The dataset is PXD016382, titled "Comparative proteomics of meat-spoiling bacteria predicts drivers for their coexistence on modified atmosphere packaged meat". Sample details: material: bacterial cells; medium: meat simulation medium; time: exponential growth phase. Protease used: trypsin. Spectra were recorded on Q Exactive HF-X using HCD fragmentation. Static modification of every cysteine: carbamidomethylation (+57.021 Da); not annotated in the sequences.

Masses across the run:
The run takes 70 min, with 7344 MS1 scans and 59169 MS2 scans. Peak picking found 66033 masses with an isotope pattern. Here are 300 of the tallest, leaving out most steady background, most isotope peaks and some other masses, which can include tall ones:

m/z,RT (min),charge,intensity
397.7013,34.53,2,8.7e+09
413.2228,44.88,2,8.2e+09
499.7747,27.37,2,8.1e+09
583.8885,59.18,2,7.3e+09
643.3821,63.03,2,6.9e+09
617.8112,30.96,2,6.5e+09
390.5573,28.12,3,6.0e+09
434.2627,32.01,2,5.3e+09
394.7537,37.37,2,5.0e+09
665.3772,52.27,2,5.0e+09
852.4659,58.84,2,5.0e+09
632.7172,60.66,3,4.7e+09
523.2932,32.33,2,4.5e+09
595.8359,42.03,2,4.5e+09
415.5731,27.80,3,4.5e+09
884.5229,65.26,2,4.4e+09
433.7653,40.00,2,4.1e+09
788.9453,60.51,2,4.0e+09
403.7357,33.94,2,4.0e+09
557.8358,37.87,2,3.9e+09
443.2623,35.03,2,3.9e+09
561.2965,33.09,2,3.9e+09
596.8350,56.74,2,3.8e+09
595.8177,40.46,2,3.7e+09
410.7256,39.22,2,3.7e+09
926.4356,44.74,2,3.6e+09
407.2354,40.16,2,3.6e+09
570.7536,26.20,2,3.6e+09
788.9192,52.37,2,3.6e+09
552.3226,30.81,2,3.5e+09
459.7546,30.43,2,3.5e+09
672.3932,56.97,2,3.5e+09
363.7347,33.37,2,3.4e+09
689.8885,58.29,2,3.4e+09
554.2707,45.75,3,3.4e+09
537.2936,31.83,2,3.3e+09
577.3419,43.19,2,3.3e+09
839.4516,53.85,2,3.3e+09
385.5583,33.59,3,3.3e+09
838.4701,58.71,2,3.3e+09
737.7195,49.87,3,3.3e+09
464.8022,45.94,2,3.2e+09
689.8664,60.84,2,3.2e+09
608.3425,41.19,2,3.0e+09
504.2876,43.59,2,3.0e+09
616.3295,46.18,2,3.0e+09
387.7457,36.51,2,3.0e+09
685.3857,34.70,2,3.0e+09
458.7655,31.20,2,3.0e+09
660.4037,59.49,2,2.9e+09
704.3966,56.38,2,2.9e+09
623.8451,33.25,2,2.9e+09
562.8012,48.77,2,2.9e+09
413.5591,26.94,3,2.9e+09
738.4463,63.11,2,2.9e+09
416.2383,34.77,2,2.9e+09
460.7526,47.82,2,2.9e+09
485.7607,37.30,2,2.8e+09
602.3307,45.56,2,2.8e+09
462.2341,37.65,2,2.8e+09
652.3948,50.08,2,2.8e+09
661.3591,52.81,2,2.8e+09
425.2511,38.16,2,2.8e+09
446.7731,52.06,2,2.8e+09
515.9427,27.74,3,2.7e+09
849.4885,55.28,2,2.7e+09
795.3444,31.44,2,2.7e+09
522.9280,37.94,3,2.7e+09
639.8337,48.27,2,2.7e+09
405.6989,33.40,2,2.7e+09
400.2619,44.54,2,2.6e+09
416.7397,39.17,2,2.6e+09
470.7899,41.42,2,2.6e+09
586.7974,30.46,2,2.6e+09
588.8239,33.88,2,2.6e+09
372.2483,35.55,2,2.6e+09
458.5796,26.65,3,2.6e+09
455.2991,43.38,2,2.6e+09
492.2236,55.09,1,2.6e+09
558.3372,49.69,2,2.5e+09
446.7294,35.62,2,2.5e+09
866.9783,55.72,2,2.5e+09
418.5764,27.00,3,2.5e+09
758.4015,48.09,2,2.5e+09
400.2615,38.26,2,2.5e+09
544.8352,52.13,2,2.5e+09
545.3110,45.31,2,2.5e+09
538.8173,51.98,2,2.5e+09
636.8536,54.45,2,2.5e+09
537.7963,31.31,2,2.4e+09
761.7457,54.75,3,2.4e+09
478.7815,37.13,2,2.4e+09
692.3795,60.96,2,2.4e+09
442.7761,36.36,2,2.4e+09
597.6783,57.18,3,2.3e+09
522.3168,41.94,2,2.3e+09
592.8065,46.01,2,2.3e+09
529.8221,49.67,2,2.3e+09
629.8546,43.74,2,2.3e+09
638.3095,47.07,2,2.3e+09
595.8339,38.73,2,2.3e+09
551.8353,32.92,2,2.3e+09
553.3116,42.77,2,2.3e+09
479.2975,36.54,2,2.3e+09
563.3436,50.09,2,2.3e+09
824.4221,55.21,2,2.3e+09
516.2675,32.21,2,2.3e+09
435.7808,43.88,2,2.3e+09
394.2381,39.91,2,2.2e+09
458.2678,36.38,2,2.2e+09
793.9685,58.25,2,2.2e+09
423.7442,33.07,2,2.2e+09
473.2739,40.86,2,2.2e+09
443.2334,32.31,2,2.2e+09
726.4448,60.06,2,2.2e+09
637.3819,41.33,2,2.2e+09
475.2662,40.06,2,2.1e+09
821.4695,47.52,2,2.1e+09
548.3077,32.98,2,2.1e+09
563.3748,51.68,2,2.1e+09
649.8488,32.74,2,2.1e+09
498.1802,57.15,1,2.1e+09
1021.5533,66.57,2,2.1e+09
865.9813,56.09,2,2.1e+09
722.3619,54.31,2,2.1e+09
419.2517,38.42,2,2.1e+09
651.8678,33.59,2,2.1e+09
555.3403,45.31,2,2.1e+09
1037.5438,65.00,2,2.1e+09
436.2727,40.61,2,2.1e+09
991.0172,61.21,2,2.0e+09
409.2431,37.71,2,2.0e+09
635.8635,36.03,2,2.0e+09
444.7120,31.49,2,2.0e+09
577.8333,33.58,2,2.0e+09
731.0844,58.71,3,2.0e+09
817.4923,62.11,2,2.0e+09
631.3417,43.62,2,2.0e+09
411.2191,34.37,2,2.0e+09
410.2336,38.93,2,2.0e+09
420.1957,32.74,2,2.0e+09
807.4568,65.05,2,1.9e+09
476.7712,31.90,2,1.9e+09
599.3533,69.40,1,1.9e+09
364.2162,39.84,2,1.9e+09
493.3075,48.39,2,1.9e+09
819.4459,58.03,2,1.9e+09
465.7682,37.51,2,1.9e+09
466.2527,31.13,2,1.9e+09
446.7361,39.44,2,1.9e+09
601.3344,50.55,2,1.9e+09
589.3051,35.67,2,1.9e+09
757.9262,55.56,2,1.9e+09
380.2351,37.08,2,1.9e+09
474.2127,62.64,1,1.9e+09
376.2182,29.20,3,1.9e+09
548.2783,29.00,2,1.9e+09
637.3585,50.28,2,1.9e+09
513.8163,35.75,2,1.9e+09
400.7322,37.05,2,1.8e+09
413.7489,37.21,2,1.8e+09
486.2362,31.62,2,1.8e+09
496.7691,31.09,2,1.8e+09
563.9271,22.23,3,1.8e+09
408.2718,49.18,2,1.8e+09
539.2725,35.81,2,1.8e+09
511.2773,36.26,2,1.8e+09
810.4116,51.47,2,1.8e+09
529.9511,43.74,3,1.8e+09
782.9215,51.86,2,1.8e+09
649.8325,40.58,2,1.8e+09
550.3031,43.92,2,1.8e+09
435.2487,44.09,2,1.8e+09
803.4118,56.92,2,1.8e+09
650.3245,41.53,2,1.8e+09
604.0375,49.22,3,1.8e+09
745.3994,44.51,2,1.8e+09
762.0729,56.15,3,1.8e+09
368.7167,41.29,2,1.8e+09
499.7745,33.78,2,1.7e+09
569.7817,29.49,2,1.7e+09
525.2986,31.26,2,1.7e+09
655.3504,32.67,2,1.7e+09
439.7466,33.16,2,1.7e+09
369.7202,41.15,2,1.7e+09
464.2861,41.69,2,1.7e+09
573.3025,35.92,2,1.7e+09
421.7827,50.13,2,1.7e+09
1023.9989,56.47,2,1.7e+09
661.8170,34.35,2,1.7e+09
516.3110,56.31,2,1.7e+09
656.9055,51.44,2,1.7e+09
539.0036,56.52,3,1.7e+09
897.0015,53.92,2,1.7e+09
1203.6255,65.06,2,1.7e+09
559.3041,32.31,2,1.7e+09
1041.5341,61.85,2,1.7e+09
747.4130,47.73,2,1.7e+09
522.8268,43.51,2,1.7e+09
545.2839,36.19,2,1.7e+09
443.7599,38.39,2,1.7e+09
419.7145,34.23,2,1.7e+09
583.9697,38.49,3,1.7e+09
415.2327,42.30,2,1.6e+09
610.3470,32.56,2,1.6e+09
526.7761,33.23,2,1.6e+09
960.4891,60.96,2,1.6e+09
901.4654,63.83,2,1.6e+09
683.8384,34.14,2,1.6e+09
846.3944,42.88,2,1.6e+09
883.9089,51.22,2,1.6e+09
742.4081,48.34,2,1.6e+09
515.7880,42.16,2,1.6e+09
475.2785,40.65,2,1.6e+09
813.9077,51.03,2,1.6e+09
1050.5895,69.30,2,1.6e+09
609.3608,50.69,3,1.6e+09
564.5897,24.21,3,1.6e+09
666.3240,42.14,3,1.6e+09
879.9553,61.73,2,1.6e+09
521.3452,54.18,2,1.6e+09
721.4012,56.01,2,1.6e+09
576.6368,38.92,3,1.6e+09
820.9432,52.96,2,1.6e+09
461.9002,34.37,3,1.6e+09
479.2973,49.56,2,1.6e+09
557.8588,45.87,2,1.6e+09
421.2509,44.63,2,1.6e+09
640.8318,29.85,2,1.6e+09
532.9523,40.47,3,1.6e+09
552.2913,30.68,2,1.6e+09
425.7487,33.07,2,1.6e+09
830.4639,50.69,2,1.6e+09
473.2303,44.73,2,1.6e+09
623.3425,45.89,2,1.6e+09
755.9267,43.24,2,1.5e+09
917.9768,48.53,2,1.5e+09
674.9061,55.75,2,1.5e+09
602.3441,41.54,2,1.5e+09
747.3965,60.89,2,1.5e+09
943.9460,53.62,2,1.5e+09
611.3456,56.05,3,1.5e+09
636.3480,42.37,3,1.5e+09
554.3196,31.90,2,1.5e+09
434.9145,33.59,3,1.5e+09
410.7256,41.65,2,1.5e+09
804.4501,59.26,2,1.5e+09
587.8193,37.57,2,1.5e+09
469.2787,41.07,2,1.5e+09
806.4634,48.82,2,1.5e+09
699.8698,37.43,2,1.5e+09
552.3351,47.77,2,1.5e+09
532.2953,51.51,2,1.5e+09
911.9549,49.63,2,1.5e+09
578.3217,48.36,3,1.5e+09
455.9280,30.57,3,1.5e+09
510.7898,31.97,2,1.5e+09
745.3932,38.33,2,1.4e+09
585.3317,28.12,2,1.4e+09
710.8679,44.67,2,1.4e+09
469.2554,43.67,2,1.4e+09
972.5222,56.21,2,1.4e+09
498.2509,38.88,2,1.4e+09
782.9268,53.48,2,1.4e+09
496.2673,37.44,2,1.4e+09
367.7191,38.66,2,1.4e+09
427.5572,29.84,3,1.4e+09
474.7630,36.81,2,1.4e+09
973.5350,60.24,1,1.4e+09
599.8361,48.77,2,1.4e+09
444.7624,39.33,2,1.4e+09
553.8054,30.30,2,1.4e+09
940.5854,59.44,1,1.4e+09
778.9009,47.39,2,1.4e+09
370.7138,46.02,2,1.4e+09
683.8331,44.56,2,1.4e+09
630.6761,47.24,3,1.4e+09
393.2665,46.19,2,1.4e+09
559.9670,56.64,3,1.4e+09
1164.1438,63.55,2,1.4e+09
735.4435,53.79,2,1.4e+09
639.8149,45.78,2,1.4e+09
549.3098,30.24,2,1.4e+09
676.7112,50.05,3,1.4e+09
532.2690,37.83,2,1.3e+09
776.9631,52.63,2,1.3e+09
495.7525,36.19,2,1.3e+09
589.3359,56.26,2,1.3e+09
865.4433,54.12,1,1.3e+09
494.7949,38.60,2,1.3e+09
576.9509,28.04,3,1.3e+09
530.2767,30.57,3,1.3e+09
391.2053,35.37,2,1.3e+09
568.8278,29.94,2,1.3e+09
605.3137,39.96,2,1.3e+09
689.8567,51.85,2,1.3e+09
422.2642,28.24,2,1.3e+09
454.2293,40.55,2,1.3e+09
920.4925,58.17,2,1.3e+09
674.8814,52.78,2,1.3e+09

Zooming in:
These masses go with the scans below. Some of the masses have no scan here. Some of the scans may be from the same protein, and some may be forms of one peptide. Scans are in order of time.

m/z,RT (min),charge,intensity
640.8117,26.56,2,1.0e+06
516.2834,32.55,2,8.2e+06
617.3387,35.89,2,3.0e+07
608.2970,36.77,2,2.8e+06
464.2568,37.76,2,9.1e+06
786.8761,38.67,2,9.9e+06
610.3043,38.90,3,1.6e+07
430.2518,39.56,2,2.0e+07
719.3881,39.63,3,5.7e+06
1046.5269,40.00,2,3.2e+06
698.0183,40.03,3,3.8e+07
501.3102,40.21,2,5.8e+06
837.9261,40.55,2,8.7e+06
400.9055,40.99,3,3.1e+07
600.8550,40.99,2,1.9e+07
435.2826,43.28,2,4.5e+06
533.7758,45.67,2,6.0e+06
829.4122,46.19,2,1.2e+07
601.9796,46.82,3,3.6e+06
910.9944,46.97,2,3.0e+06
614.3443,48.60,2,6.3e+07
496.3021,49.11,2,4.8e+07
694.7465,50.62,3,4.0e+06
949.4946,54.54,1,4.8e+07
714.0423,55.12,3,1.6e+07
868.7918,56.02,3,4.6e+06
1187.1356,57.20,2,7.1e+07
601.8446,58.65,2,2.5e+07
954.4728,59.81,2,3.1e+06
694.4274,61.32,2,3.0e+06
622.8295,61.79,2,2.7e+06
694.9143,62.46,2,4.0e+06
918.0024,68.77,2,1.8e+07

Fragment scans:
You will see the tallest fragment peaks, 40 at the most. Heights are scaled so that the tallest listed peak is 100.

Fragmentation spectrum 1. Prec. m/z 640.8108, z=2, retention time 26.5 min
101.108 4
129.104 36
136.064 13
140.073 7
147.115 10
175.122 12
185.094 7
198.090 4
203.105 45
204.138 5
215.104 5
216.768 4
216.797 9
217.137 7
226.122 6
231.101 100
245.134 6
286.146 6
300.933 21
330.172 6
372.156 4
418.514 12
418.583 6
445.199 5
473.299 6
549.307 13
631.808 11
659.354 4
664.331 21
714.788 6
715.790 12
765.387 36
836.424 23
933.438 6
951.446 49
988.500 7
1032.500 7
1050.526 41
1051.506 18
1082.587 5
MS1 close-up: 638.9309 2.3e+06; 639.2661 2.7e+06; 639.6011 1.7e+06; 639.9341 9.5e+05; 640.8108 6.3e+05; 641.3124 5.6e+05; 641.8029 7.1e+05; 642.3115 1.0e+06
Leading candidate: TEVN(+0.98)ATDTTATR, high, 99%
Fragment ions: 175.122 y1 +R, 549.307 y5, 664.331 y6 +D, 765.387 y7 +T, 836.424 y8 +A, 951.446 y9 +N(+0.98), 1050.526 y10 +V, 231.101 b2 +TE, 330.172 b3 +V, 445.199 b4 +N(+0.98), 933.438 y9-H2O, 1032.500 y10-H2O, 203.105 a2, 631.808 parent-H2O^2, 215.104 VN(+0.98) internal, 286.146 VN(+0.98)A internal

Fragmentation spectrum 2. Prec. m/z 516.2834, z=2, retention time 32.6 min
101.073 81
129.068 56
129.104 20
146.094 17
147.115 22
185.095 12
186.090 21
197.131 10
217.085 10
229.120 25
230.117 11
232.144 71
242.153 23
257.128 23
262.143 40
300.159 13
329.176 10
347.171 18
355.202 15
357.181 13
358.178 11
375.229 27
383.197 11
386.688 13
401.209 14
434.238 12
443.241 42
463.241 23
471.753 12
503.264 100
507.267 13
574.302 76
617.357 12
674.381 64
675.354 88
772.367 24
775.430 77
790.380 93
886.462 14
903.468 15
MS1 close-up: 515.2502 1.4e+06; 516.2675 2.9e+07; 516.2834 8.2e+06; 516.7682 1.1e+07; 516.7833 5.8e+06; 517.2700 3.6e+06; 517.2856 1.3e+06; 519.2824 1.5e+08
Leading candidate: AGQTGIEIDK, fairly high, 90%
Fragment ions: 147.115 y1 +K, 262.143 y2 +D, 375.229 y3 +I, 617.357 y5 +IE, 674.381 y6 +G, 775.430 y7 +T, 129.068 b2 +AG, 257.128 b3 +Q, 358.178 b4 +T, 129.104 y1-H2O, 886.462 y8-NH3, 443.241 y8-H2O^2, 471.753 y9-H2O^2, 101.073 a2, 186.090 GQ internal, 229.120 ID internal, 230.117 QT internal, 300.159 GIE internal, 401.209 TGIE internal
Another precursor seems to contribute: GALDTAGVDGR, charge 2, m/z 516.27; its peaks: 232.144 y2, 242.153 b3, 347.171 y3, 357.181 b4, 503.264 y5, 574.302 y6, 675.354 y7, 790.380 y8, 903.468 y9

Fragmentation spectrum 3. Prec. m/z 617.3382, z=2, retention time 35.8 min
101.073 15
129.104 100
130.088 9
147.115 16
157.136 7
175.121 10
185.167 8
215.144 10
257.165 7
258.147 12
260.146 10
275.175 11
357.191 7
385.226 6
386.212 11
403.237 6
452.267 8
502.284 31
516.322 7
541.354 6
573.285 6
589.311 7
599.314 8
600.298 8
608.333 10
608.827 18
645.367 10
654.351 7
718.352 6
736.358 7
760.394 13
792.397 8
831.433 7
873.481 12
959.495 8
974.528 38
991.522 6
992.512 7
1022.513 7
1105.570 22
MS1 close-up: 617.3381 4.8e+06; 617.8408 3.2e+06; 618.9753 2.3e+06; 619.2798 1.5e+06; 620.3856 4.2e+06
Leading candidate: KMTLDELQQK, high, 99%
Fragment ions: 147.115 y1 +K, 275.175 y2 +Q, 403.237 y3 +Q, 516.322 y4 +L, 645.367 y5 +E, 760.394 y6 +D, 873.481 y7 +L, 974.528 y8 +T, 1105.570 y9 +M, 260.146 b2 +KM, 589.311 b5 +TLD, 718.352 b6 +E, 831.433 b7 +L, 959.495 b8 +Q, 129.104 y1-H2O, 130.088 y1-NH3, 257.165 y2-H2O, 258.147 y2-NH3, 385.226 y3-H2O, 386.212 y3-NH3, 608.333 parent-H2O^2, 608.827 parent-NH3^2, 215.144 TL internal, 101.073 immonium Q

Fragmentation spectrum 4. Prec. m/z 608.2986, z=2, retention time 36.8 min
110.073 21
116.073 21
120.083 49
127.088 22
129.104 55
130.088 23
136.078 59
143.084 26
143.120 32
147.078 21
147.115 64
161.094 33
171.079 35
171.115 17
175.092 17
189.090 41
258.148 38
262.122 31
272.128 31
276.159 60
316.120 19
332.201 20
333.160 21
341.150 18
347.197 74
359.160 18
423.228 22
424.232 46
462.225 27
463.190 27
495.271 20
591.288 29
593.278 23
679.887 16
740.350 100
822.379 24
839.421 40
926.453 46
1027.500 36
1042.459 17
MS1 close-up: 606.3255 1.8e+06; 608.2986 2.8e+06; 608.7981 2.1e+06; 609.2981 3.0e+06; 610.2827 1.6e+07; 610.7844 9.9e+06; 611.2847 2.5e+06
Leading candidate: STTSVFNNSMK, high, 99%
Fragment ions: 147.115 y1 +K, 593.278 y5, 740.350 y6 +F, 839.421 y7 +V, 926.453 y8 +S, 1027.500 y9 +T, 189.090 b2 +ST, 129.104 y1-H2O, 130.088 y1-NH3, 171.079 b2-H2O, 272.128 b3-H2O, 359.160 b4-H2O, 161.094 a2, 262.122 FN internal, 120.083 immonium F

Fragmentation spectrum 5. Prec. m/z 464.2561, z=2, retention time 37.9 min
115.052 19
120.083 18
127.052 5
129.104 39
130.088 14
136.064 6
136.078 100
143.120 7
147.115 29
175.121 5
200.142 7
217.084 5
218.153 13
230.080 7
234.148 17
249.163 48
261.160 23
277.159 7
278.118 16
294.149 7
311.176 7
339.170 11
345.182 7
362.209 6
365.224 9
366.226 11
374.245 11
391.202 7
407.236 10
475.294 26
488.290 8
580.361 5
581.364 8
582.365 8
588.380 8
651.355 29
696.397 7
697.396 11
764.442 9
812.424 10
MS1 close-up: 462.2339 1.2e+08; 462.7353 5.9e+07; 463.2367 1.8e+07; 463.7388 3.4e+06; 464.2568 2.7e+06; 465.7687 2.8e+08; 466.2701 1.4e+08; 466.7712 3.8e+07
Leading candidate: YLYNINK, high, 99%
Fragment ions: 147.115 y1 +K, 261.160 y2 +N, 374.245 y3 +I, 488.290 y4 +N, 651.355 y5 +Y, 764.442 y6 +L, 277.159 b2 +YL, 129.104 y1-H2O, 130.088 y1-NH3, 249.163 a2, 278.118 YN internal, 391.202 LYN internal, 136.078 immonium Y

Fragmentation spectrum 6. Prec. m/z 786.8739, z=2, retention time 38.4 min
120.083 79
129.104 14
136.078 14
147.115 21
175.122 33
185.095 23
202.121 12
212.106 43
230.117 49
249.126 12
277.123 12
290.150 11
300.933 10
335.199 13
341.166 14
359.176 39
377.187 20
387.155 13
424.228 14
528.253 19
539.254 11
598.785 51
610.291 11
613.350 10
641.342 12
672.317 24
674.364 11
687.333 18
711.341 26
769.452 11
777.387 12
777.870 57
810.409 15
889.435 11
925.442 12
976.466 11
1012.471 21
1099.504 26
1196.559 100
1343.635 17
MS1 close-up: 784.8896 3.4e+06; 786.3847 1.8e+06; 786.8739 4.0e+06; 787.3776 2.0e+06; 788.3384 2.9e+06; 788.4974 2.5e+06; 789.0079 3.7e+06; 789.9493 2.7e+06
Leading candidate: QTFPSSDVTADNYK, high, 99%
Fragment ions: 147.115 y1 +K, 424.228 y3 +NY, 539.254 y4 +D, 610.291 y5 +A, 711.341 y6 +T, 810.409 y7 +V, 925.442 y8 +D, 1012.471 y9 +S, 1099.504 y10 +S, 1196.559 y11 +P, 598.785 y11^2, 1343.635 y12 +F, 672.317 y12^2, 230.117 b2 +QT, 377.187 b3 +F, 129.104 y1-H2O, 212.106 b2-H2O, 359.176 b3-H2O, 202.121 a2, 777.870 parent-H2O^2, 185.095 PS internal, 249.126 TF internal, 387.155 PSSD internal, 120.083 immonium F, 136.078 immonium Y

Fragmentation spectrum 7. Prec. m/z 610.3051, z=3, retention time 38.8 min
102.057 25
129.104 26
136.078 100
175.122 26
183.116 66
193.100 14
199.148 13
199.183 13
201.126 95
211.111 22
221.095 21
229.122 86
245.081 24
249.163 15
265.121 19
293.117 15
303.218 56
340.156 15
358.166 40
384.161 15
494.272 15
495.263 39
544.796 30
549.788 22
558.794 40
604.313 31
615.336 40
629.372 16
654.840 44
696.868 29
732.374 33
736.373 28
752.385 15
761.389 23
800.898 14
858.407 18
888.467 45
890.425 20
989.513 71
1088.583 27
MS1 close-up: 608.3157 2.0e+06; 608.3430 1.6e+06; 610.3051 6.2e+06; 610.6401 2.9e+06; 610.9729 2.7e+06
Leading candidate: LDEYGYVTGVQGEDKR, high, 99%
Fragment ions: 175.122 y1 +R, 303.218 y2 +K, 604.313 y5 +GED, 732.374 y6 +Q, 888.467 y8 +GV, 989.513 y9 +T, 495.263 y9^2, 1088.583 y10 +V, 544.796 y10^2, 654.840 y12^2 +GY, 736.373 y13^2 +Y, 800.898 y14^2 +E, 858.407 y15^2 +D, 229.122 b2 +LD, 358.166 b3 +E, 211.111 b2-H2O, 340.156 b3-H2O, 201.126 a2, 193.100 YG-CO internal, 221.095 YG internal, 245.081 DE internal, 265.121 EY-CO internal, 293.117 EY internal, 384.161 YGY internal, 102.057 immonium E, 136.078 immonium Y

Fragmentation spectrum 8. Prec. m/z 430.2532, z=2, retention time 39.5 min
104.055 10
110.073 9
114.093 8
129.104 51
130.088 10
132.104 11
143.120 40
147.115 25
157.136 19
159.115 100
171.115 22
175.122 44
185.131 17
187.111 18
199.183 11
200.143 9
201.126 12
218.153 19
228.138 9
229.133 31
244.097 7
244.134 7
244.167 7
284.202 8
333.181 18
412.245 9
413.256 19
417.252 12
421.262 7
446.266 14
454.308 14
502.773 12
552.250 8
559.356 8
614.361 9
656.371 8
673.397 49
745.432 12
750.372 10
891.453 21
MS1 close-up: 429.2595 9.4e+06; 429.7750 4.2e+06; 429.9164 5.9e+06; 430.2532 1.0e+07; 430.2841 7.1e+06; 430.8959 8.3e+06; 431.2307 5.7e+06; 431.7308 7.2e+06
Leading candidate: SVNLLGEK, fairly high, 85%; alternatively another sequence or form, very low, 15%
Fragment ions: 147.115 y1 +K, 333.181 y3 +GE, 446.266 y4 +L, 559.356 y5 +L, 673.397 y6 +N, 187.111 b2 +SV, 129.104 y1-H2O, 130.088 y1-NH3, 656.371 y6-NH3, 159.115 a2, 284.202 LLG internal

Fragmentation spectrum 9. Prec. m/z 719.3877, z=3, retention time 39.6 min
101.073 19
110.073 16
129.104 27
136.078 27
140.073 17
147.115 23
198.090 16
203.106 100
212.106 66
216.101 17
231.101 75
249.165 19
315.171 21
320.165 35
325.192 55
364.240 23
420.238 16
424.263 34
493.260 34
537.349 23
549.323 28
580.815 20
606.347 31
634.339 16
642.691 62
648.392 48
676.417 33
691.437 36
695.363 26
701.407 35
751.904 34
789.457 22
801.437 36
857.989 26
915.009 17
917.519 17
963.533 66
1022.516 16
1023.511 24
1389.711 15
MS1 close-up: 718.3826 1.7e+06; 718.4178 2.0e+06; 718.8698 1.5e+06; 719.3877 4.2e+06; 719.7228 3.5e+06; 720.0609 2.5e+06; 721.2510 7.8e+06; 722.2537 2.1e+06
Leading candidate: TEPNIVLSQEQQADTNIKK, fairly high, 90%
Fragment ions: 147.115 y1 +K, 789.457 y7, 917.519 y8 +Q, 1389.711 y12, 695.363 y12^2, 751.904 y13^2 +L, 801.437 y14^2 +V, 857.989 y15^2 +I, 915.009 y16^2 +N, 963.533 y17^2 +P, 642.691 y17^3, 231.101 b2 +TE, 129.104 y1-H2O, 203.106 a2, 325.192 PNI internal, 424.263 PNIV internal, 537.349 PNIVL internal, 101.073 immonium Q

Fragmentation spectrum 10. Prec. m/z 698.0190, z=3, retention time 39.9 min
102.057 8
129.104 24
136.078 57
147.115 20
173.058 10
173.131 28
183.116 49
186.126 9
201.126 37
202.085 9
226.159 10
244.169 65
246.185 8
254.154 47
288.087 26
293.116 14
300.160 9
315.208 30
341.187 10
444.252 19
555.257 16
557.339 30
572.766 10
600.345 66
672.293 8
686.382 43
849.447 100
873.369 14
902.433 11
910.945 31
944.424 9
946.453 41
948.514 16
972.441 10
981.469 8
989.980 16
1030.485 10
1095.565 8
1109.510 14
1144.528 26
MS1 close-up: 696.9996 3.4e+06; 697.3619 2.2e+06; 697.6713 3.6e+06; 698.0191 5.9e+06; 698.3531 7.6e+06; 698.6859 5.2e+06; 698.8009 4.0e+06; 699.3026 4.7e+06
Leading candidate: ISAPDKDSESNVYEIEAPK, high, 99%
Fragment ions: 147.115 y1 +K, 244.169 y2 +P, 315.208 y3 +A, 444.252 y4 +E, 557.339 y5 +I, 686.382 y6 +E, 849.447 y7 +Y, 948.514 y8 +V, 910.945 y16^2, 989.980 y18^2 +SA, 201.126 b2 +IS, 1030.485 b10, 1144.528 b11 +N, 572.766 b11^2, 129.104 y1-H2O, 226.159 y2-H2O, 902.433 y16-NH3^2, 981.469 y18-NH3^2, 183.116 b2-H2O, 254.154 b3-H2O, 173.131 a2, 202.085 SN internal, 293.116 YE internal, 341.187 PDK internal, 672.293 PDKDSE internal, 102.057 immonium E, 136.078 immonium Y

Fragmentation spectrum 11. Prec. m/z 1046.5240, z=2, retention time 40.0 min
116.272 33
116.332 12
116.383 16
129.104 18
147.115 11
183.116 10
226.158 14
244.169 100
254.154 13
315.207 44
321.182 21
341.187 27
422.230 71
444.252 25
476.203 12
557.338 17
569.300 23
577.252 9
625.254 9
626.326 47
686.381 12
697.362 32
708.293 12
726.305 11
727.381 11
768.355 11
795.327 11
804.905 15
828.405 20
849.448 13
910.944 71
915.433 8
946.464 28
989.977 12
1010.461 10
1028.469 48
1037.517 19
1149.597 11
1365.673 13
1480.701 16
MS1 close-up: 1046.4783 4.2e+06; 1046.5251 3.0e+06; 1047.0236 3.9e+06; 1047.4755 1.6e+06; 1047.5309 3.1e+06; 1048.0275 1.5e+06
Same neutral mass as scan 10, in a different charge state and at about the same time. Shared peaks include scan 10's y2, y3, y4, y5, y6, y7, y16^2 and y18^2.
Leading candidate: ISAPDKDSESNVYEIEAPK, high, 99%
Fragment ions: 147.115 y1 +K, 244.169 y2 +P, 315.207 y3 +A, 444.252 y4 +E, 557.338 y5 +I, 686.381 y6 +E, 849.448 y7 +Y, 1149.597 y10 +SNV, 1365.673 y12 +SE, 1480.701 y13 +D, 804.905 y14^2 +K, 910.944 y16^2 +PD, 946.464 y17^2 +A, 989.977 y18^2 +S, 768.355 b14^2, 129.104 y1-H2O, 226.158 y2-H2O, 183.116 b2-H2O, 254.154 b3-H2O, 1037.517 parent-H2O^2, 341.187 PDK internal

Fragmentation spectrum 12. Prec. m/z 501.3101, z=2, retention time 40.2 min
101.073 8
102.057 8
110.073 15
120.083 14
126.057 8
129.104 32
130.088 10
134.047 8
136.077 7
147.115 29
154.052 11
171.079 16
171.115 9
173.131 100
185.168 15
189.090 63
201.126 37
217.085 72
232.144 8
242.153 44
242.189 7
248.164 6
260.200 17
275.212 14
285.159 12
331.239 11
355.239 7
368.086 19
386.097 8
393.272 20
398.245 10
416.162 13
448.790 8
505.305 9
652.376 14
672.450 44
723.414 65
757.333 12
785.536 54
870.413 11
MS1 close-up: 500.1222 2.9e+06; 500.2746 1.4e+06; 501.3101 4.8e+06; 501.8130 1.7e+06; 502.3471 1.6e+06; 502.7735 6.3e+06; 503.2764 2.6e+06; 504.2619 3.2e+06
Leading candidate: SELGNLLKK, high, 98%
Fragment ions: 147.115 y1 +K, 275.212 y2 +K, 672.450 y6, 785.536 y7 +L, 393.272 y7^2, 217.085 b2 +SE, 129.104 y1-H2O, 130.088 y1-NH3, 448.790 y8-H2O^2, 189.090 a2, 285.159 LGN internal, 398.245 LGNL internal, 102.057 immonium E

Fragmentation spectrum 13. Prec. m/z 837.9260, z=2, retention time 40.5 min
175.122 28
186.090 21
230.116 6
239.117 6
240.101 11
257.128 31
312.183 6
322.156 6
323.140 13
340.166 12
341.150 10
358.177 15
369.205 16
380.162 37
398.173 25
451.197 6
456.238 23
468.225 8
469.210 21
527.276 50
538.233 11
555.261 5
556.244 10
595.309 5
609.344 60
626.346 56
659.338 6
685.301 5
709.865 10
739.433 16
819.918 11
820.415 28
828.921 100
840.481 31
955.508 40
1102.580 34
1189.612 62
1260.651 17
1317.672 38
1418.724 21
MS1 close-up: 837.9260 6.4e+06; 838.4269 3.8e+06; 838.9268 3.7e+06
Leading candidate: QGATGASFDTIVASGHR, high, 99%
Fragment ions: 175.122 y1 +R, 312.183 y2 +H, 369.205 y3 +G, 456.238 y4 +S, 527.276 y5 +A, 626.346 y6 +V, 739.433 y7 +I, 840.481 y8 +T, 955.508 y9 +D, 1102.580 y10 +F, 1189.612 y11 +S, 595.309 y11^2, 1260.651 y12 +A, 1317.672 y13 +G, 659.338 y13^2, 1418.724 y14 +T, 709.865 y14^2, 186.090 b2 +QG, 257.128 b3 +A, 358.177 b4 +T, 239.117 b3-H2O, 240.101 b3-NH3, 340.166 b4-H2O, 341.150 b4-NH3, 398.173 b5-NH3, 468.225 b6-H2O, 469.210 b6-NH3, 555.261 b7-H2O, 556.244 b7-NH3, 828.921 parent-H2O^2, 230.116 GAT internal

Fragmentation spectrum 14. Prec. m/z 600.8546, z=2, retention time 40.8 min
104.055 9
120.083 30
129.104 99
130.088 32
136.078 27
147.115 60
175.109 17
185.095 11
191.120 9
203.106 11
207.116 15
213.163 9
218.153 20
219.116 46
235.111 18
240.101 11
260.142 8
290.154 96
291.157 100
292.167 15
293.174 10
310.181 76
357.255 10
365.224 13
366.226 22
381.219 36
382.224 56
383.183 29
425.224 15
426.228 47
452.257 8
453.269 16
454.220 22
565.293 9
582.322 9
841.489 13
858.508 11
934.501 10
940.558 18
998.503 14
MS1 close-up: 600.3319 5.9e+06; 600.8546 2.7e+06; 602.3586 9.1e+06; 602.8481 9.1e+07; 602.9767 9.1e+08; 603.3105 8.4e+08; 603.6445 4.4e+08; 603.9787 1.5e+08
Leading candidate: MKVDLANAPIK as its M+1 isotope, fairly high, 85%; alternatively another sequence or form, very low, 15%
Fragment ions: 147.115 y1 +K, 357.255 y3 +PI, 841.489 y8, 940.558 y9 +V, 129.104 y1-H2O, 130.088 y1-NH3, 104.055 immonium M

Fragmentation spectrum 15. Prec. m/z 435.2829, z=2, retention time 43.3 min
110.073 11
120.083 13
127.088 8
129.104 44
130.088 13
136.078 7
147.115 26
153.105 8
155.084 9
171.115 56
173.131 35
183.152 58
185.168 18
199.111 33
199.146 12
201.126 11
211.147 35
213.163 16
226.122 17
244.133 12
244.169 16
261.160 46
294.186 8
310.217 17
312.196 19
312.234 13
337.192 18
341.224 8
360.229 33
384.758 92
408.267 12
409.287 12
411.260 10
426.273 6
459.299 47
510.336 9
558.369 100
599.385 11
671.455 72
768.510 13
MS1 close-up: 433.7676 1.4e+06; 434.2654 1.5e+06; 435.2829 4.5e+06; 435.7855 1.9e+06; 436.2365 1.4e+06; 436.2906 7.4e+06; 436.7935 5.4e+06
Leading candidate: PLTVVVNK, fairly high, 90%; alternatively TPVKSLPK, very low, 5%
Fragment ions, taking the likeliest candidate: 147.115 y1 +K, 261.160 y2 +N, 360.229 y3 +V, 459.299 y4 +V, 558.369 y5 +V, 211.147 b2 +PL, 312.196 b3 +T, 510.336 b5 +VV, 129.104 y1-H2O, 130.088 y1-NH3, 244.133 y2-NH3, 294.186 b3-H2O, 183.152 a2, 426.273 parent-H2O^2, 173.131 TV-CO internal, 199.146 VV internal, 201.126 TV internal

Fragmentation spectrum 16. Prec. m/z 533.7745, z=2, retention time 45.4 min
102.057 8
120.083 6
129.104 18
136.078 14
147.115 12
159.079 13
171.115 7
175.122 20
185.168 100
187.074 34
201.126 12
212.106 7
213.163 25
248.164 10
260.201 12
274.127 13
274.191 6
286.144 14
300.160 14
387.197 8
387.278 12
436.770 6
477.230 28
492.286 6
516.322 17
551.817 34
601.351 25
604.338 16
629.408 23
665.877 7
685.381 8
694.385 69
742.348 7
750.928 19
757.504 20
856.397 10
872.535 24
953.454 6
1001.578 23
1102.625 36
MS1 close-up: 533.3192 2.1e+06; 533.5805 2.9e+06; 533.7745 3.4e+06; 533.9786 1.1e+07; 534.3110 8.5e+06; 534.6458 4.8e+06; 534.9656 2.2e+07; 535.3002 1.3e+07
Leading candidate: LPNFSEMTK, fairly high, 90%
Fragment ions: 147.115 y1 +K, 248.164 y2 +T, 742.348 y6, 856.397 y7 +N, 953.454 y8 +P, 477.230 y8^2, 129.104 y1-H2O, 102.057 immonium E, 120.083 immonium F
Another precursor seems to contribute: VLGEVTEDKLEIVR, charge 3, m/z 533.98; its peaks: 175.122 y1, 213.163 b2, 274.191 y2, 387.278 y3, 516.322 y4, 629.408 y5, 757.504 y6, 872.535 y7, 1001.578 y8, 1102.625 y9

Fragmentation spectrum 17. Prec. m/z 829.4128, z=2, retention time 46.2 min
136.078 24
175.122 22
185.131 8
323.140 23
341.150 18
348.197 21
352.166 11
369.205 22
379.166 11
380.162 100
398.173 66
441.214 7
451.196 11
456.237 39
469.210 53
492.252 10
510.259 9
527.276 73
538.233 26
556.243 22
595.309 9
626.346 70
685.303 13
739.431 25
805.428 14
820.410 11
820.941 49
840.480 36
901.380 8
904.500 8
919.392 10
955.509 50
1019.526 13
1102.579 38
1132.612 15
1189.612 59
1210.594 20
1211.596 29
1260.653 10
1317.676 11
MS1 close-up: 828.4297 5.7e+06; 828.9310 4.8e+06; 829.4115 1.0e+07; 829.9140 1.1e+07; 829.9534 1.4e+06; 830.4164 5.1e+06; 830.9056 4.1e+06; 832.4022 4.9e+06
Relative to scan 13, the neutral mass is about 17.03 Da lighter. Shared peaks include scan 13's y7, y8, y9, y10, y11, y11^2, y12 and y13. Shifted by that mass: that scan's b4 to 341.150.
Leading candidate: (-17.03)-QGATGASFDTIVASGHR, high, 99%
Fragment ions: 175.122 y1 +R, 369.205 y3 +GH, 456.237 y4 +S, 527.276 y5 +A, 626.346 y6 +V, 739.431 y7 +I, 840.480 y8 +T, 955.509 y9 +D, 1102.579 y10 +F, 1189.612 y11 +S, 595.309 y11^2, 1260.653 y12 +A, 1317.676 y13 +G, 341.150 b4, 398.173 b5 +G, 469.210 b6 +A, 556.243 b7 +S, 919.392 b10 +FDT, 323.140 b4-H2O, 380.162 b5-H2O, 451.196 b6-H2O, 538.233 b7-H2O, 685.303 b8-H2O, 901.380 b10-H2O, 441.214 a6, 820.410 parent-H2O^2
Another precursor seems to contribute: QPSTILDVGNSGTTIR, charge 2, m/z 829.95; its peaks: 805.428 y8, 904.500 y9, 1019.526 y10, 1132.612 y11

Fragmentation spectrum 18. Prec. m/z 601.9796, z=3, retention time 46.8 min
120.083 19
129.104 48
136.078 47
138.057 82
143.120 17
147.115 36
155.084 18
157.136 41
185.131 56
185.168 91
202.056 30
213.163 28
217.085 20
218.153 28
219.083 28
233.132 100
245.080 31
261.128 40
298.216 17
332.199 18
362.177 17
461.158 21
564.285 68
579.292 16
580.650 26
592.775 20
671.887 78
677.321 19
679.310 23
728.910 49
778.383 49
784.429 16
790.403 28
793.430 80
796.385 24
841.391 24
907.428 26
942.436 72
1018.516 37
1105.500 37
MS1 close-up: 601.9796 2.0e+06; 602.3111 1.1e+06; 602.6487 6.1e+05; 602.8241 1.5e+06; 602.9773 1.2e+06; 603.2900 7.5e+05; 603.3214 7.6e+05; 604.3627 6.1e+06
Leading candidate: IVDETDIDILDDKGDK, fairly high, 90%; alternatively AM(+15.99)ENPDRPFTAIIGGAK, very low, 5%
Fragment ions, taking the likeliest candidate: 147.115 y1 +K, 677.321 y6, 790.403 y7 +L, 1018.516 y9 +DI, 796.385 y14^2, 213.163 b2 +IV, 129.104 y1-H2O, 185.168 a2

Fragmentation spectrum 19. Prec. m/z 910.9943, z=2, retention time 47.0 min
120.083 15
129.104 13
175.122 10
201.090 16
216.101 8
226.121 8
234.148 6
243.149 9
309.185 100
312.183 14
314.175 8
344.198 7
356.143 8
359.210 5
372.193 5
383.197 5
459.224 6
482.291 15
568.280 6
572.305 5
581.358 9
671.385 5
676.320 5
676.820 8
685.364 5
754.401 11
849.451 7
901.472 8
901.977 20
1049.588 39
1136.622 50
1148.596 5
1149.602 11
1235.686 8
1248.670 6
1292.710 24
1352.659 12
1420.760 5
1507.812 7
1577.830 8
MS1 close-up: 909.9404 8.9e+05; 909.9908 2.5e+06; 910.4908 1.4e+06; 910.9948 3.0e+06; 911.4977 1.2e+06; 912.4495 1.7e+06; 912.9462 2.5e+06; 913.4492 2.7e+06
Leading candidate: EAISQGVSPEEIVGIHR, high, 99%
Fragment ions: 175.122 y1 +R, 312.183 y2 +H, 482.291 y4 +GI, 581.358 y5 +V, 1049.588 y9, 1136.622 y10 +S, 1235.686 y11 +V, 1292.710 y12 +G, 1420.760 y13 +Q, 1507.812 y14 +S, 754.401 y14^2, 201.090 b2 +EA, 314.175 b3 +I, 685.364 b7, 383.197 b4-H2O, 568.280 b6-H2O, 901.977 parent-H2O^2, 216.101 SQ internal, 372.193 SQGV internal

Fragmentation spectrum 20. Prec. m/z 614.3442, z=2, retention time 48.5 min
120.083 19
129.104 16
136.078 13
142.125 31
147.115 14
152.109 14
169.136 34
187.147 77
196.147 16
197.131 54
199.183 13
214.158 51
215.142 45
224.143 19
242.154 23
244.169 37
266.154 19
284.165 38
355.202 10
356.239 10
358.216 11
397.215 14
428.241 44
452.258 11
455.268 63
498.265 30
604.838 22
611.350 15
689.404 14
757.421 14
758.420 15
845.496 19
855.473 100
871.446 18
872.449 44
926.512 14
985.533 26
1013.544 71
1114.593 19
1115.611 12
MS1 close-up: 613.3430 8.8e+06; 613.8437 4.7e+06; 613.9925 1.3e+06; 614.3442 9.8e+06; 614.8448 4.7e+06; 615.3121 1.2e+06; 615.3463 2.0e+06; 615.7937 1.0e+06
Leading candidate: LTSAPFLTSYK, high, 99%
Fragment ions: 147.115 y1 +K, 397.215 y3 +SY, 498.265 y4 +T, 611.350 y5 +L, 758.420 y6 +F, 855.473 y7 +P, 428.241 y7^2, 926.512 y8 +A, 1013.544 y9 +S, 1114.593 y10 +T, 215.142 b2 +LT, 129.104 y1-H2O, 197.131 b2-H2O, 284.165 b3-H2O, 355.202 b4-H2O, 452.258 b5-H2O, 187.147 a2, 358.216 PFL internal, 120.083 immonium F, 136.078 immonium Y

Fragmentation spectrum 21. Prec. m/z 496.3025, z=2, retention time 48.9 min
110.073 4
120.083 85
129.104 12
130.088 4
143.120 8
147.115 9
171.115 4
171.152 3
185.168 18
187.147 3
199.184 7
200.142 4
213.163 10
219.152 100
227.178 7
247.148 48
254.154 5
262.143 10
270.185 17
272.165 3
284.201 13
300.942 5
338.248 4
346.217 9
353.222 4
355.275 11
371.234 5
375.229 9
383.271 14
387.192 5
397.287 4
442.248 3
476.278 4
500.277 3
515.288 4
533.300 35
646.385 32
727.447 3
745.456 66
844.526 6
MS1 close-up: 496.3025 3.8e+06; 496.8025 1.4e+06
Leading candidate: FVVIGTLDK, high, 99%
Fragment ions: 147.115 y1 +K, 262.143 y2 +D, 375.229 y3 +L, 476.278 y4 +T, 533.300 y5 +G, 646.385 y6 +I, 745.456 y7 +V, 844.526 y8 +V, 247.148 b2 +FV, 346.217 b3 +V, 129.104 y1-H2O, 130.088 y1-NH3, 515.288 y5-H2O, 727.447 y7-H2O, 219.152 a2, 143.120 IG-CO internal, 171.115 IG internal, 185.168 VI-CO internal, 213.163 VI internal, 254.154 IGT-H2O internal, 270.185 VIG internal, 272.165 IGT internal, 371.234 VIGT internal, 387.192 GTLD internal, 120.083 immonium F

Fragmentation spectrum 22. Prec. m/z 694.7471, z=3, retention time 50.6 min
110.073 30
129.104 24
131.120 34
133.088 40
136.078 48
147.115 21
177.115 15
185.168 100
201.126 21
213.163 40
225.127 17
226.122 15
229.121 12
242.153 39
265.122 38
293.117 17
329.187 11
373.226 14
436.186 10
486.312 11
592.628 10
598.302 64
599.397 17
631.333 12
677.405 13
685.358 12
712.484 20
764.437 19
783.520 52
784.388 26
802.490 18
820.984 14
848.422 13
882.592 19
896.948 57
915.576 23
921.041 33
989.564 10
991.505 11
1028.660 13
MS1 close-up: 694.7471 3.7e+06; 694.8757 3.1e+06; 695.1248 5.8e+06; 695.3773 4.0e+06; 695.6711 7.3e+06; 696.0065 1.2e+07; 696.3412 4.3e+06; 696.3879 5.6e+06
Leading candidate: LQSLLDQQQILTLQANKK, fairly high, 90%
Fragment ions: 147.115 y1 +K, 802.490 y7, 915.576 y8 +L, 1028.660 y9 +I, 764.437 y13^2, 820.984 y14^2 +L, 921.041 y16^2 +SL, 242.153 b2 +LQ, 329.187 b3 +S, 129.104 y1-H2O, 225.127 b2-NH3
Another precursor seems to contribute: LVEGATNNSNTDHAGLYHVAILLPTR, charge 4, m/z 694.87; its peaks: 213.163 b2, 373.226 y3, 486.312 y4, 599.397 y5, 685.358 b7, 712.484 y6, 783.520 y7, 882.592 y8

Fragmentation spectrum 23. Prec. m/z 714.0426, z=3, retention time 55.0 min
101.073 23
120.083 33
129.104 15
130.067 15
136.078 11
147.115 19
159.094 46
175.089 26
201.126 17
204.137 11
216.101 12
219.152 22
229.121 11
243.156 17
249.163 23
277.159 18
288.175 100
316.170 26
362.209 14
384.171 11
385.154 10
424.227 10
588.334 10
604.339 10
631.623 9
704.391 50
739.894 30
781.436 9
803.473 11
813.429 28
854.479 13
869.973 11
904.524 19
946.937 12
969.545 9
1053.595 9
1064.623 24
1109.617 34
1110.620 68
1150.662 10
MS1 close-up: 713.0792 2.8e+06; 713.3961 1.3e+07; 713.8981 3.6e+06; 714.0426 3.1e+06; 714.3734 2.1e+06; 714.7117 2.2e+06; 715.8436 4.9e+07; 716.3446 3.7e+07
Leading candidate: WSQLFGNDQPIHIEIGTGK, high, 99%
Fragment ions: 147.115 y1 +K, 204.137 y2 +G, 362.209 y4 +GT, 604.339 y6 +EI, 854.479 y8 +HI, 1064.623 y10 +PI, 739.894 y14^2, 813.429 y15^2 +F, 869.973 y16^2 +L, 129.104 y1-H2O, 588.334 y11-NH3^2, 384.171 b3-H2O, 385.154 b3-NH3, 216.101 GTG internal, 101.073 immonium Q, 120.083 immonium F, 159.094 immonium W

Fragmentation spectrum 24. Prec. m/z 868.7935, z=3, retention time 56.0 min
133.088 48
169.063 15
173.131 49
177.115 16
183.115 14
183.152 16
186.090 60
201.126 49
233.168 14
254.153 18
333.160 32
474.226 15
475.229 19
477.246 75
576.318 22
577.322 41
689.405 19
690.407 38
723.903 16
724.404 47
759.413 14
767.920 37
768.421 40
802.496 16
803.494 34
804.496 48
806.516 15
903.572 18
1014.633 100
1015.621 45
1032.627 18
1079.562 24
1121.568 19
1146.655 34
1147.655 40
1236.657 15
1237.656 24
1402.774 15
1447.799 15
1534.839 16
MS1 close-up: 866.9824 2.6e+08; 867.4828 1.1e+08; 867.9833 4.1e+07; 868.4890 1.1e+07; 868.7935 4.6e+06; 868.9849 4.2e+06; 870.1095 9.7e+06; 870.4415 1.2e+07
Leading candidate: none found

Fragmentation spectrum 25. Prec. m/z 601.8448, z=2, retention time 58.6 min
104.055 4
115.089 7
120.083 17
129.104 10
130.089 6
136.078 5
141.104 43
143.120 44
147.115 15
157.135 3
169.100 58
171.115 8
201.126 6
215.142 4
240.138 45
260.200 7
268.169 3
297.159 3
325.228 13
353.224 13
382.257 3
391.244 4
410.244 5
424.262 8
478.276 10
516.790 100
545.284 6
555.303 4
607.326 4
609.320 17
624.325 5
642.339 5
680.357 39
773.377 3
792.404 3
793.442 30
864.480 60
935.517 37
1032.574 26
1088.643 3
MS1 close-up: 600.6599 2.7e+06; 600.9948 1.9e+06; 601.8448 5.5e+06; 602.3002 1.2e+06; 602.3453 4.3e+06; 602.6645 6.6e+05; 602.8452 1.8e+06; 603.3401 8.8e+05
Leading candidate: GIPAALAMSMLK, high, 99%
Fragment ions: 147.115 y1 +K, 260.200 y2 +L, 391.244 y3 +M, 478.276 y4 +S, 609.320 y5 +M, 680.357 y6 +A, 793.442 y7 +L, 864.480 y8 +A, 935.517 y9 +A, 1032.574 y10 +P, 516.790 y10^2, 171.115 b2 +GI, 268.169 b3 +P, 410.244 b5 +AA, 129.104 y1-H2O, 130.089 y1-NH3, 143.120 a2, 141.104 PA-CO internal, 169.100 PA internal, 240.138 PAA internal, 353.224 IPAA internal, 424.262 PAALA internal, 555.303 PAALAM internal, 104.055 immonium M

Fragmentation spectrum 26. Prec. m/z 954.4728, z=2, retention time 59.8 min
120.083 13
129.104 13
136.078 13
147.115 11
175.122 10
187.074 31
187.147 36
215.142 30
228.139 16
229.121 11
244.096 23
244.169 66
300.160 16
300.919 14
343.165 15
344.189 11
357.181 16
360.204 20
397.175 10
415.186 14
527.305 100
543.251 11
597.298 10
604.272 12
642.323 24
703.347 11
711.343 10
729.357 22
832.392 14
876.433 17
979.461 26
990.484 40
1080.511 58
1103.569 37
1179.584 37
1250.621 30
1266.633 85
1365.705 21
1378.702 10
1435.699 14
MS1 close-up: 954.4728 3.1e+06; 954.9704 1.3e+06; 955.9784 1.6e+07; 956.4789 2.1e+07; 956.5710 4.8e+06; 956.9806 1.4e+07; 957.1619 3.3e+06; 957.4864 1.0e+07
Leading candidate: GEIDQVYLNFSDPWPK, high, 99%
Fragment ions: 147.115 y1 +K, 244.169 y2 +P, 527.305 y4 +PW, 876.433 y7 +FSD, 990.484 y8 +N, 1103.569 y9 +L, 1266.633 y10 +Y, 1365.705 y11 +V, 187.074 b2 +GE, 300.160 b3 +I, 415.186 b4 +D, 543.251 b5 +Q, 642.323 b6 +V, 1179.584 b10, 129.104 y1-H2O, 397.175 b4-H2O, 228.139 QV internal, 229.121 ID internal, 244.096 DQ internal, 343.165 DQV internal, 357.181 IDQ internal, 120.083 immonium F, 136.078 immonium Y

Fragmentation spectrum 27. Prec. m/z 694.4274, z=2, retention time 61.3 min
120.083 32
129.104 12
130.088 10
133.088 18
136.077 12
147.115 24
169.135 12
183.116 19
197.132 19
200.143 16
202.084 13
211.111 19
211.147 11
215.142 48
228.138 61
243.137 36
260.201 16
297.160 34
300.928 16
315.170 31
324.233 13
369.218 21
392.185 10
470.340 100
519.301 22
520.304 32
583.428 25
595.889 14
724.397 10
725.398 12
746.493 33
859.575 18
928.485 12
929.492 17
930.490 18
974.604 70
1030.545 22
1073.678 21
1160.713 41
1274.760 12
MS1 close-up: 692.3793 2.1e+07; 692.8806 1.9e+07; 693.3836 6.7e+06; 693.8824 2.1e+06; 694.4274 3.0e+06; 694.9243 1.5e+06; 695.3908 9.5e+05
Leading candidate: INSVDLYLPILK, fairly high, 90%
Fragment ions: 147.115 y1 +K, 260.201 y2 +L, 470.340 y4 +PI, 583.428 y5 +L, 746.493 y6 +Y, 859.575 y7 +L, 974.604 y8 +D, 1073.678 y9 +V, 1160.713 y10 +S, 1274.760 y11 +N, 228.138 b2 +IN, 315.170 b3 +S, 129.104 y1-H2O, 130.088 y1-NH3, 211.111 b2-NH3, 297.160 b3-H2O, 200.143 a2, 202.084 NS internal, 211.147 LP internal, 324.233 LPI internal, 392.185 DLY internal, 136.077 immonium Y

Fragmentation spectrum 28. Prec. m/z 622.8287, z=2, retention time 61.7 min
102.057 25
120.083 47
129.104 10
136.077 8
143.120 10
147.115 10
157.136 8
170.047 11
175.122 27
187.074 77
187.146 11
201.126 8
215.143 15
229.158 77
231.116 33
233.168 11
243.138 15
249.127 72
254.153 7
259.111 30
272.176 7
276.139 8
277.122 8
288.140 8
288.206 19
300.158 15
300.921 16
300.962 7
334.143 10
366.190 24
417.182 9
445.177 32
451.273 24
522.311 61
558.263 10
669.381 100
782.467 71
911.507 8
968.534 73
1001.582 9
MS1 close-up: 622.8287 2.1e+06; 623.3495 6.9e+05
Leading candidate: EFGELFAYLR, high, 99%
Fragment ions: 175.122 y1 +R, 288.206 y2 +L, 451.273 y3 +Y, 522.311 y4 +A, 669.381 y5 +F, 782.467 y6 +L, 911.507 y7 +E, 968.534 y8 +G, 277.122 b2 +EF, 334.143 b3 +G, 259.111 b2-H2O, 445.177 b4-H2O, 558.263 b5-H2O, 102.057 a1, 249.127 a2, 187.074 GE internal, 215.143 EL-CO internal, 243.138 EL internal, 300.158 GEL internal, 120.083 immonium F, 136.077 immonium Y

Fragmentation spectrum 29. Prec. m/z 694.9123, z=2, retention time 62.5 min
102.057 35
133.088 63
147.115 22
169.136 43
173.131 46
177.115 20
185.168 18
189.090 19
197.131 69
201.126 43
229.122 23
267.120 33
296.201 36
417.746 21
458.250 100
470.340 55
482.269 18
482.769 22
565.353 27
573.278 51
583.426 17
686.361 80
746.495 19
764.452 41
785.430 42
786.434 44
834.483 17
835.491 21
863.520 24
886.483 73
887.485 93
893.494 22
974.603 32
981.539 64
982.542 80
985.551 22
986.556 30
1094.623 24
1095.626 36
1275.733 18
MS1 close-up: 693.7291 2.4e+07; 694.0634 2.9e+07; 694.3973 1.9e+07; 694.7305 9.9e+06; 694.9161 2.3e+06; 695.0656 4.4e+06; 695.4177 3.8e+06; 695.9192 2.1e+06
Compared with scan 27, this peptide measures about 0.97 Da heavier. The peaks in common include that scan's y1, y4, y5, y6 and y8. Moved by the same mass: scan 27's y11 to 1275.733.
Leading candidate: IN(+0.98)SVDLYLPILK, fairly high, 90%
Fragment ions: 147.115 y1 +K, 470.340 y4 +PIL, 583.426 y5 +L, 746.495 y6 +Y, 974.603 y8 +DL, 1275.733 y11 +N(+0.98)SV, 229.122 b2 +IN(+0.98), 201.126 a2

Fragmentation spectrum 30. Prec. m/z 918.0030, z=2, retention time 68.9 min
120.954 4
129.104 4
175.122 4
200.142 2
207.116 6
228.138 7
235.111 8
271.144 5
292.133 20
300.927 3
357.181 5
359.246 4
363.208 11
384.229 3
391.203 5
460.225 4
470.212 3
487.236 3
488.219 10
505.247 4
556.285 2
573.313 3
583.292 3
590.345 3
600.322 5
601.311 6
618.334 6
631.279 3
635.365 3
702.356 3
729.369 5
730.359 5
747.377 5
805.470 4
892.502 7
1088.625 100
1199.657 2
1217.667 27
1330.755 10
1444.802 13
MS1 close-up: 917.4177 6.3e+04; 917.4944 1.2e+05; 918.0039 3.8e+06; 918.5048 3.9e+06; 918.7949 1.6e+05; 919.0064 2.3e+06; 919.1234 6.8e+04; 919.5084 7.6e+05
Leading candidate: SFGVNLEPVSGLFEALR, high, 99%
Fragment ions: 175.122 y1 +R, 359.246 y3 +AL, 635.365 y5 +FE, 805.470 y7 +GL, 892.502 y8 +S, 1088.625 y10 +PV, 1217.667 y11 +E, 1330.755 y12 +L, 1444.802 y13 +N, 235.111 b2 +SF, 292.133 b3 +G, 391.203 b4 +V, 505.247 b5 +N, 618.334 b6 +L, 747.377 b7 +E, 1199.657 y11-H2O, 487.236 b5-H2O, 488.219 b5-NH3, 600.322 b6-H2O, 601.311 b6-NH3, 729.369 b7-H2O, 207.116 a2, 363.208 a4, 200.142 NL-CO internal, 228.138 NL internal, 271.144 GVN internal, 357.181 NLE internal, 384.229 GVNL internal

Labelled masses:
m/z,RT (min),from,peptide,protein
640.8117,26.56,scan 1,TEVN(+0.98)ATDTTATR,Cell shape determination factor (A0A2X0QLB5)
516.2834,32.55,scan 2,AGQTGIEIDK,Aminopeptidase P family protein (A0A1D2KV11)
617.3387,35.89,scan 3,KMTLDELQQK,Cell shape determination factor (A0A2X0QLB5)
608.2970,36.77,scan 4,STTSVFNNSMK,Class A sortase (A0A1D2LW14)
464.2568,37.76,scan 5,YLYNINK,rsbU
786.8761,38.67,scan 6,QTFPSSDVTADNYK,PASTA domain-containing protein (A0A291BXH5)
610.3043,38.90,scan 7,LDEYGYVTGVQGEDKR,MarR family transcriptional regulator (A0A1D2JW39)
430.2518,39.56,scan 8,SVNLLGEK,-
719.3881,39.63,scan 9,TEPNIVLSQEQQADTNIKK,PASTA domain-containing protein (A0A291BXH5)
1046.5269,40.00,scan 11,ISAPDKDSESNVYEIEAPK,Cell shape determination factor (A0A2X0QLB5)
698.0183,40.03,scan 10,ISAPDKDSESNVYEIEAPK,Cell shape determination factor (A0A2X0QLB5)
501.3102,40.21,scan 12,SELGNLLKK,Cell shape determination factor (A0A2X0QLB5)
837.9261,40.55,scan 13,QGATGASFDTIVASGHR,Aminopeptidase P family protein (A0A1D2KV11)
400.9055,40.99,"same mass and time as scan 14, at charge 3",MKVDLANAPIK as its M+1 isotope,-
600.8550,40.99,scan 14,MKVDLANAPIK as its M+1 isotope,-
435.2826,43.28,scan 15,PLTVVVNK,-
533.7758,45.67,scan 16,LPNFSEMTK,PASTA domain-containing protein (A0A291BXH5)
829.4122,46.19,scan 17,(-17.03)-QGATGASFDTIVASGHR,Aminopeptidase P family protein (A0A1D2KV11)
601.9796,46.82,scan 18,IVDETDIDILDDKGDK,Class A sortase (A0A1D2LW14)
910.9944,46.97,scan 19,EAISQGVSPEEIVGIHR,rsbU
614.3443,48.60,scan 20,LTSAPFLTSYK,trmB
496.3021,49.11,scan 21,FVVIGTLDK,Class A sortase (A0A1D2LW14)
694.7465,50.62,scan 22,LQSLLDQQQILTLQANKK,Regulator of chromosome segregation-like C-terminal domain-containing protein (A0A2X0Q7C4)
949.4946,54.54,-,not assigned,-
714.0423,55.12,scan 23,WSQLFGNDQPIHIEIGTGK,trmB
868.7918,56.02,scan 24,not assigned,-
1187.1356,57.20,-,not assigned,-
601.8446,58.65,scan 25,GIPAALAMSMLK,rsbU
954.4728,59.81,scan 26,GEIDQVYLNFSDPWPK,trmB
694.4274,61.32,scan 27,INSVDLYLPILK,Class A sortase (A0A1D2LW14)
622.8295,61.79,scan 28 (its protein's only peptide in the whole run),EFGELFAYLR,leuA (rests on one peptide)
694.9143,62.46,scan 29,IN(+0.98)SVDLYLPILK,Class A sortase (A0A1D2LW14)
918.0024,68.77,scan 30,SFGVNLEPVSGLFEALR,Aminopeptidase P family protein (A0A1D2KV11)

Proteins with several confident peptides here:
- Scans 1, 3, 10, 11 and 12: 4 peptides of Cell shape determination factor (BTBSAS_30149, A0A2X0QLB5). These scans cover residues 2-10, 16-25, 81-92 and 187-205 of its 290 residues.
- Scans 2, 13, 17 and 30: 3 peptides of Aminopeptidase P family protein (CNY62_01680, A0A1D2KV11). These scans cover residues 109-125, 174-190 and 257-266 of its 353 residues.
- Scans 4, 18, 21, 27 and 29: 4 peptides of Class A sortase (CNY62_08550, A0A1D2LW14). These scans cover residues 73-83, 95-106, 175-190 and 207-215 of its 220 residues.
- Scans 5, 19 and 25: 3 peptides of Serine phosphatase controls the activity of the piezosome (Stressosome) (rsbU, A0A2X0QPA6). These scans cover residues 27-33, 37-53 and 160-171 of its 336 residues.
- Scans 6, 9 and 16: 3 peptides of PASTA domain-containing protein (CNY62_05020, A0A291BXH5). These scans cover residues 161-179, 199-207 and 240-253 of its 515 residues.
- Scans 20, 23 and 26: 3 peptides of tRNA (guanine-N(7)-)-methyltransferase (trmB, A0A1D2L712). These scans cover residues 31-49, 107-122 and 130-140 of its 212 residues.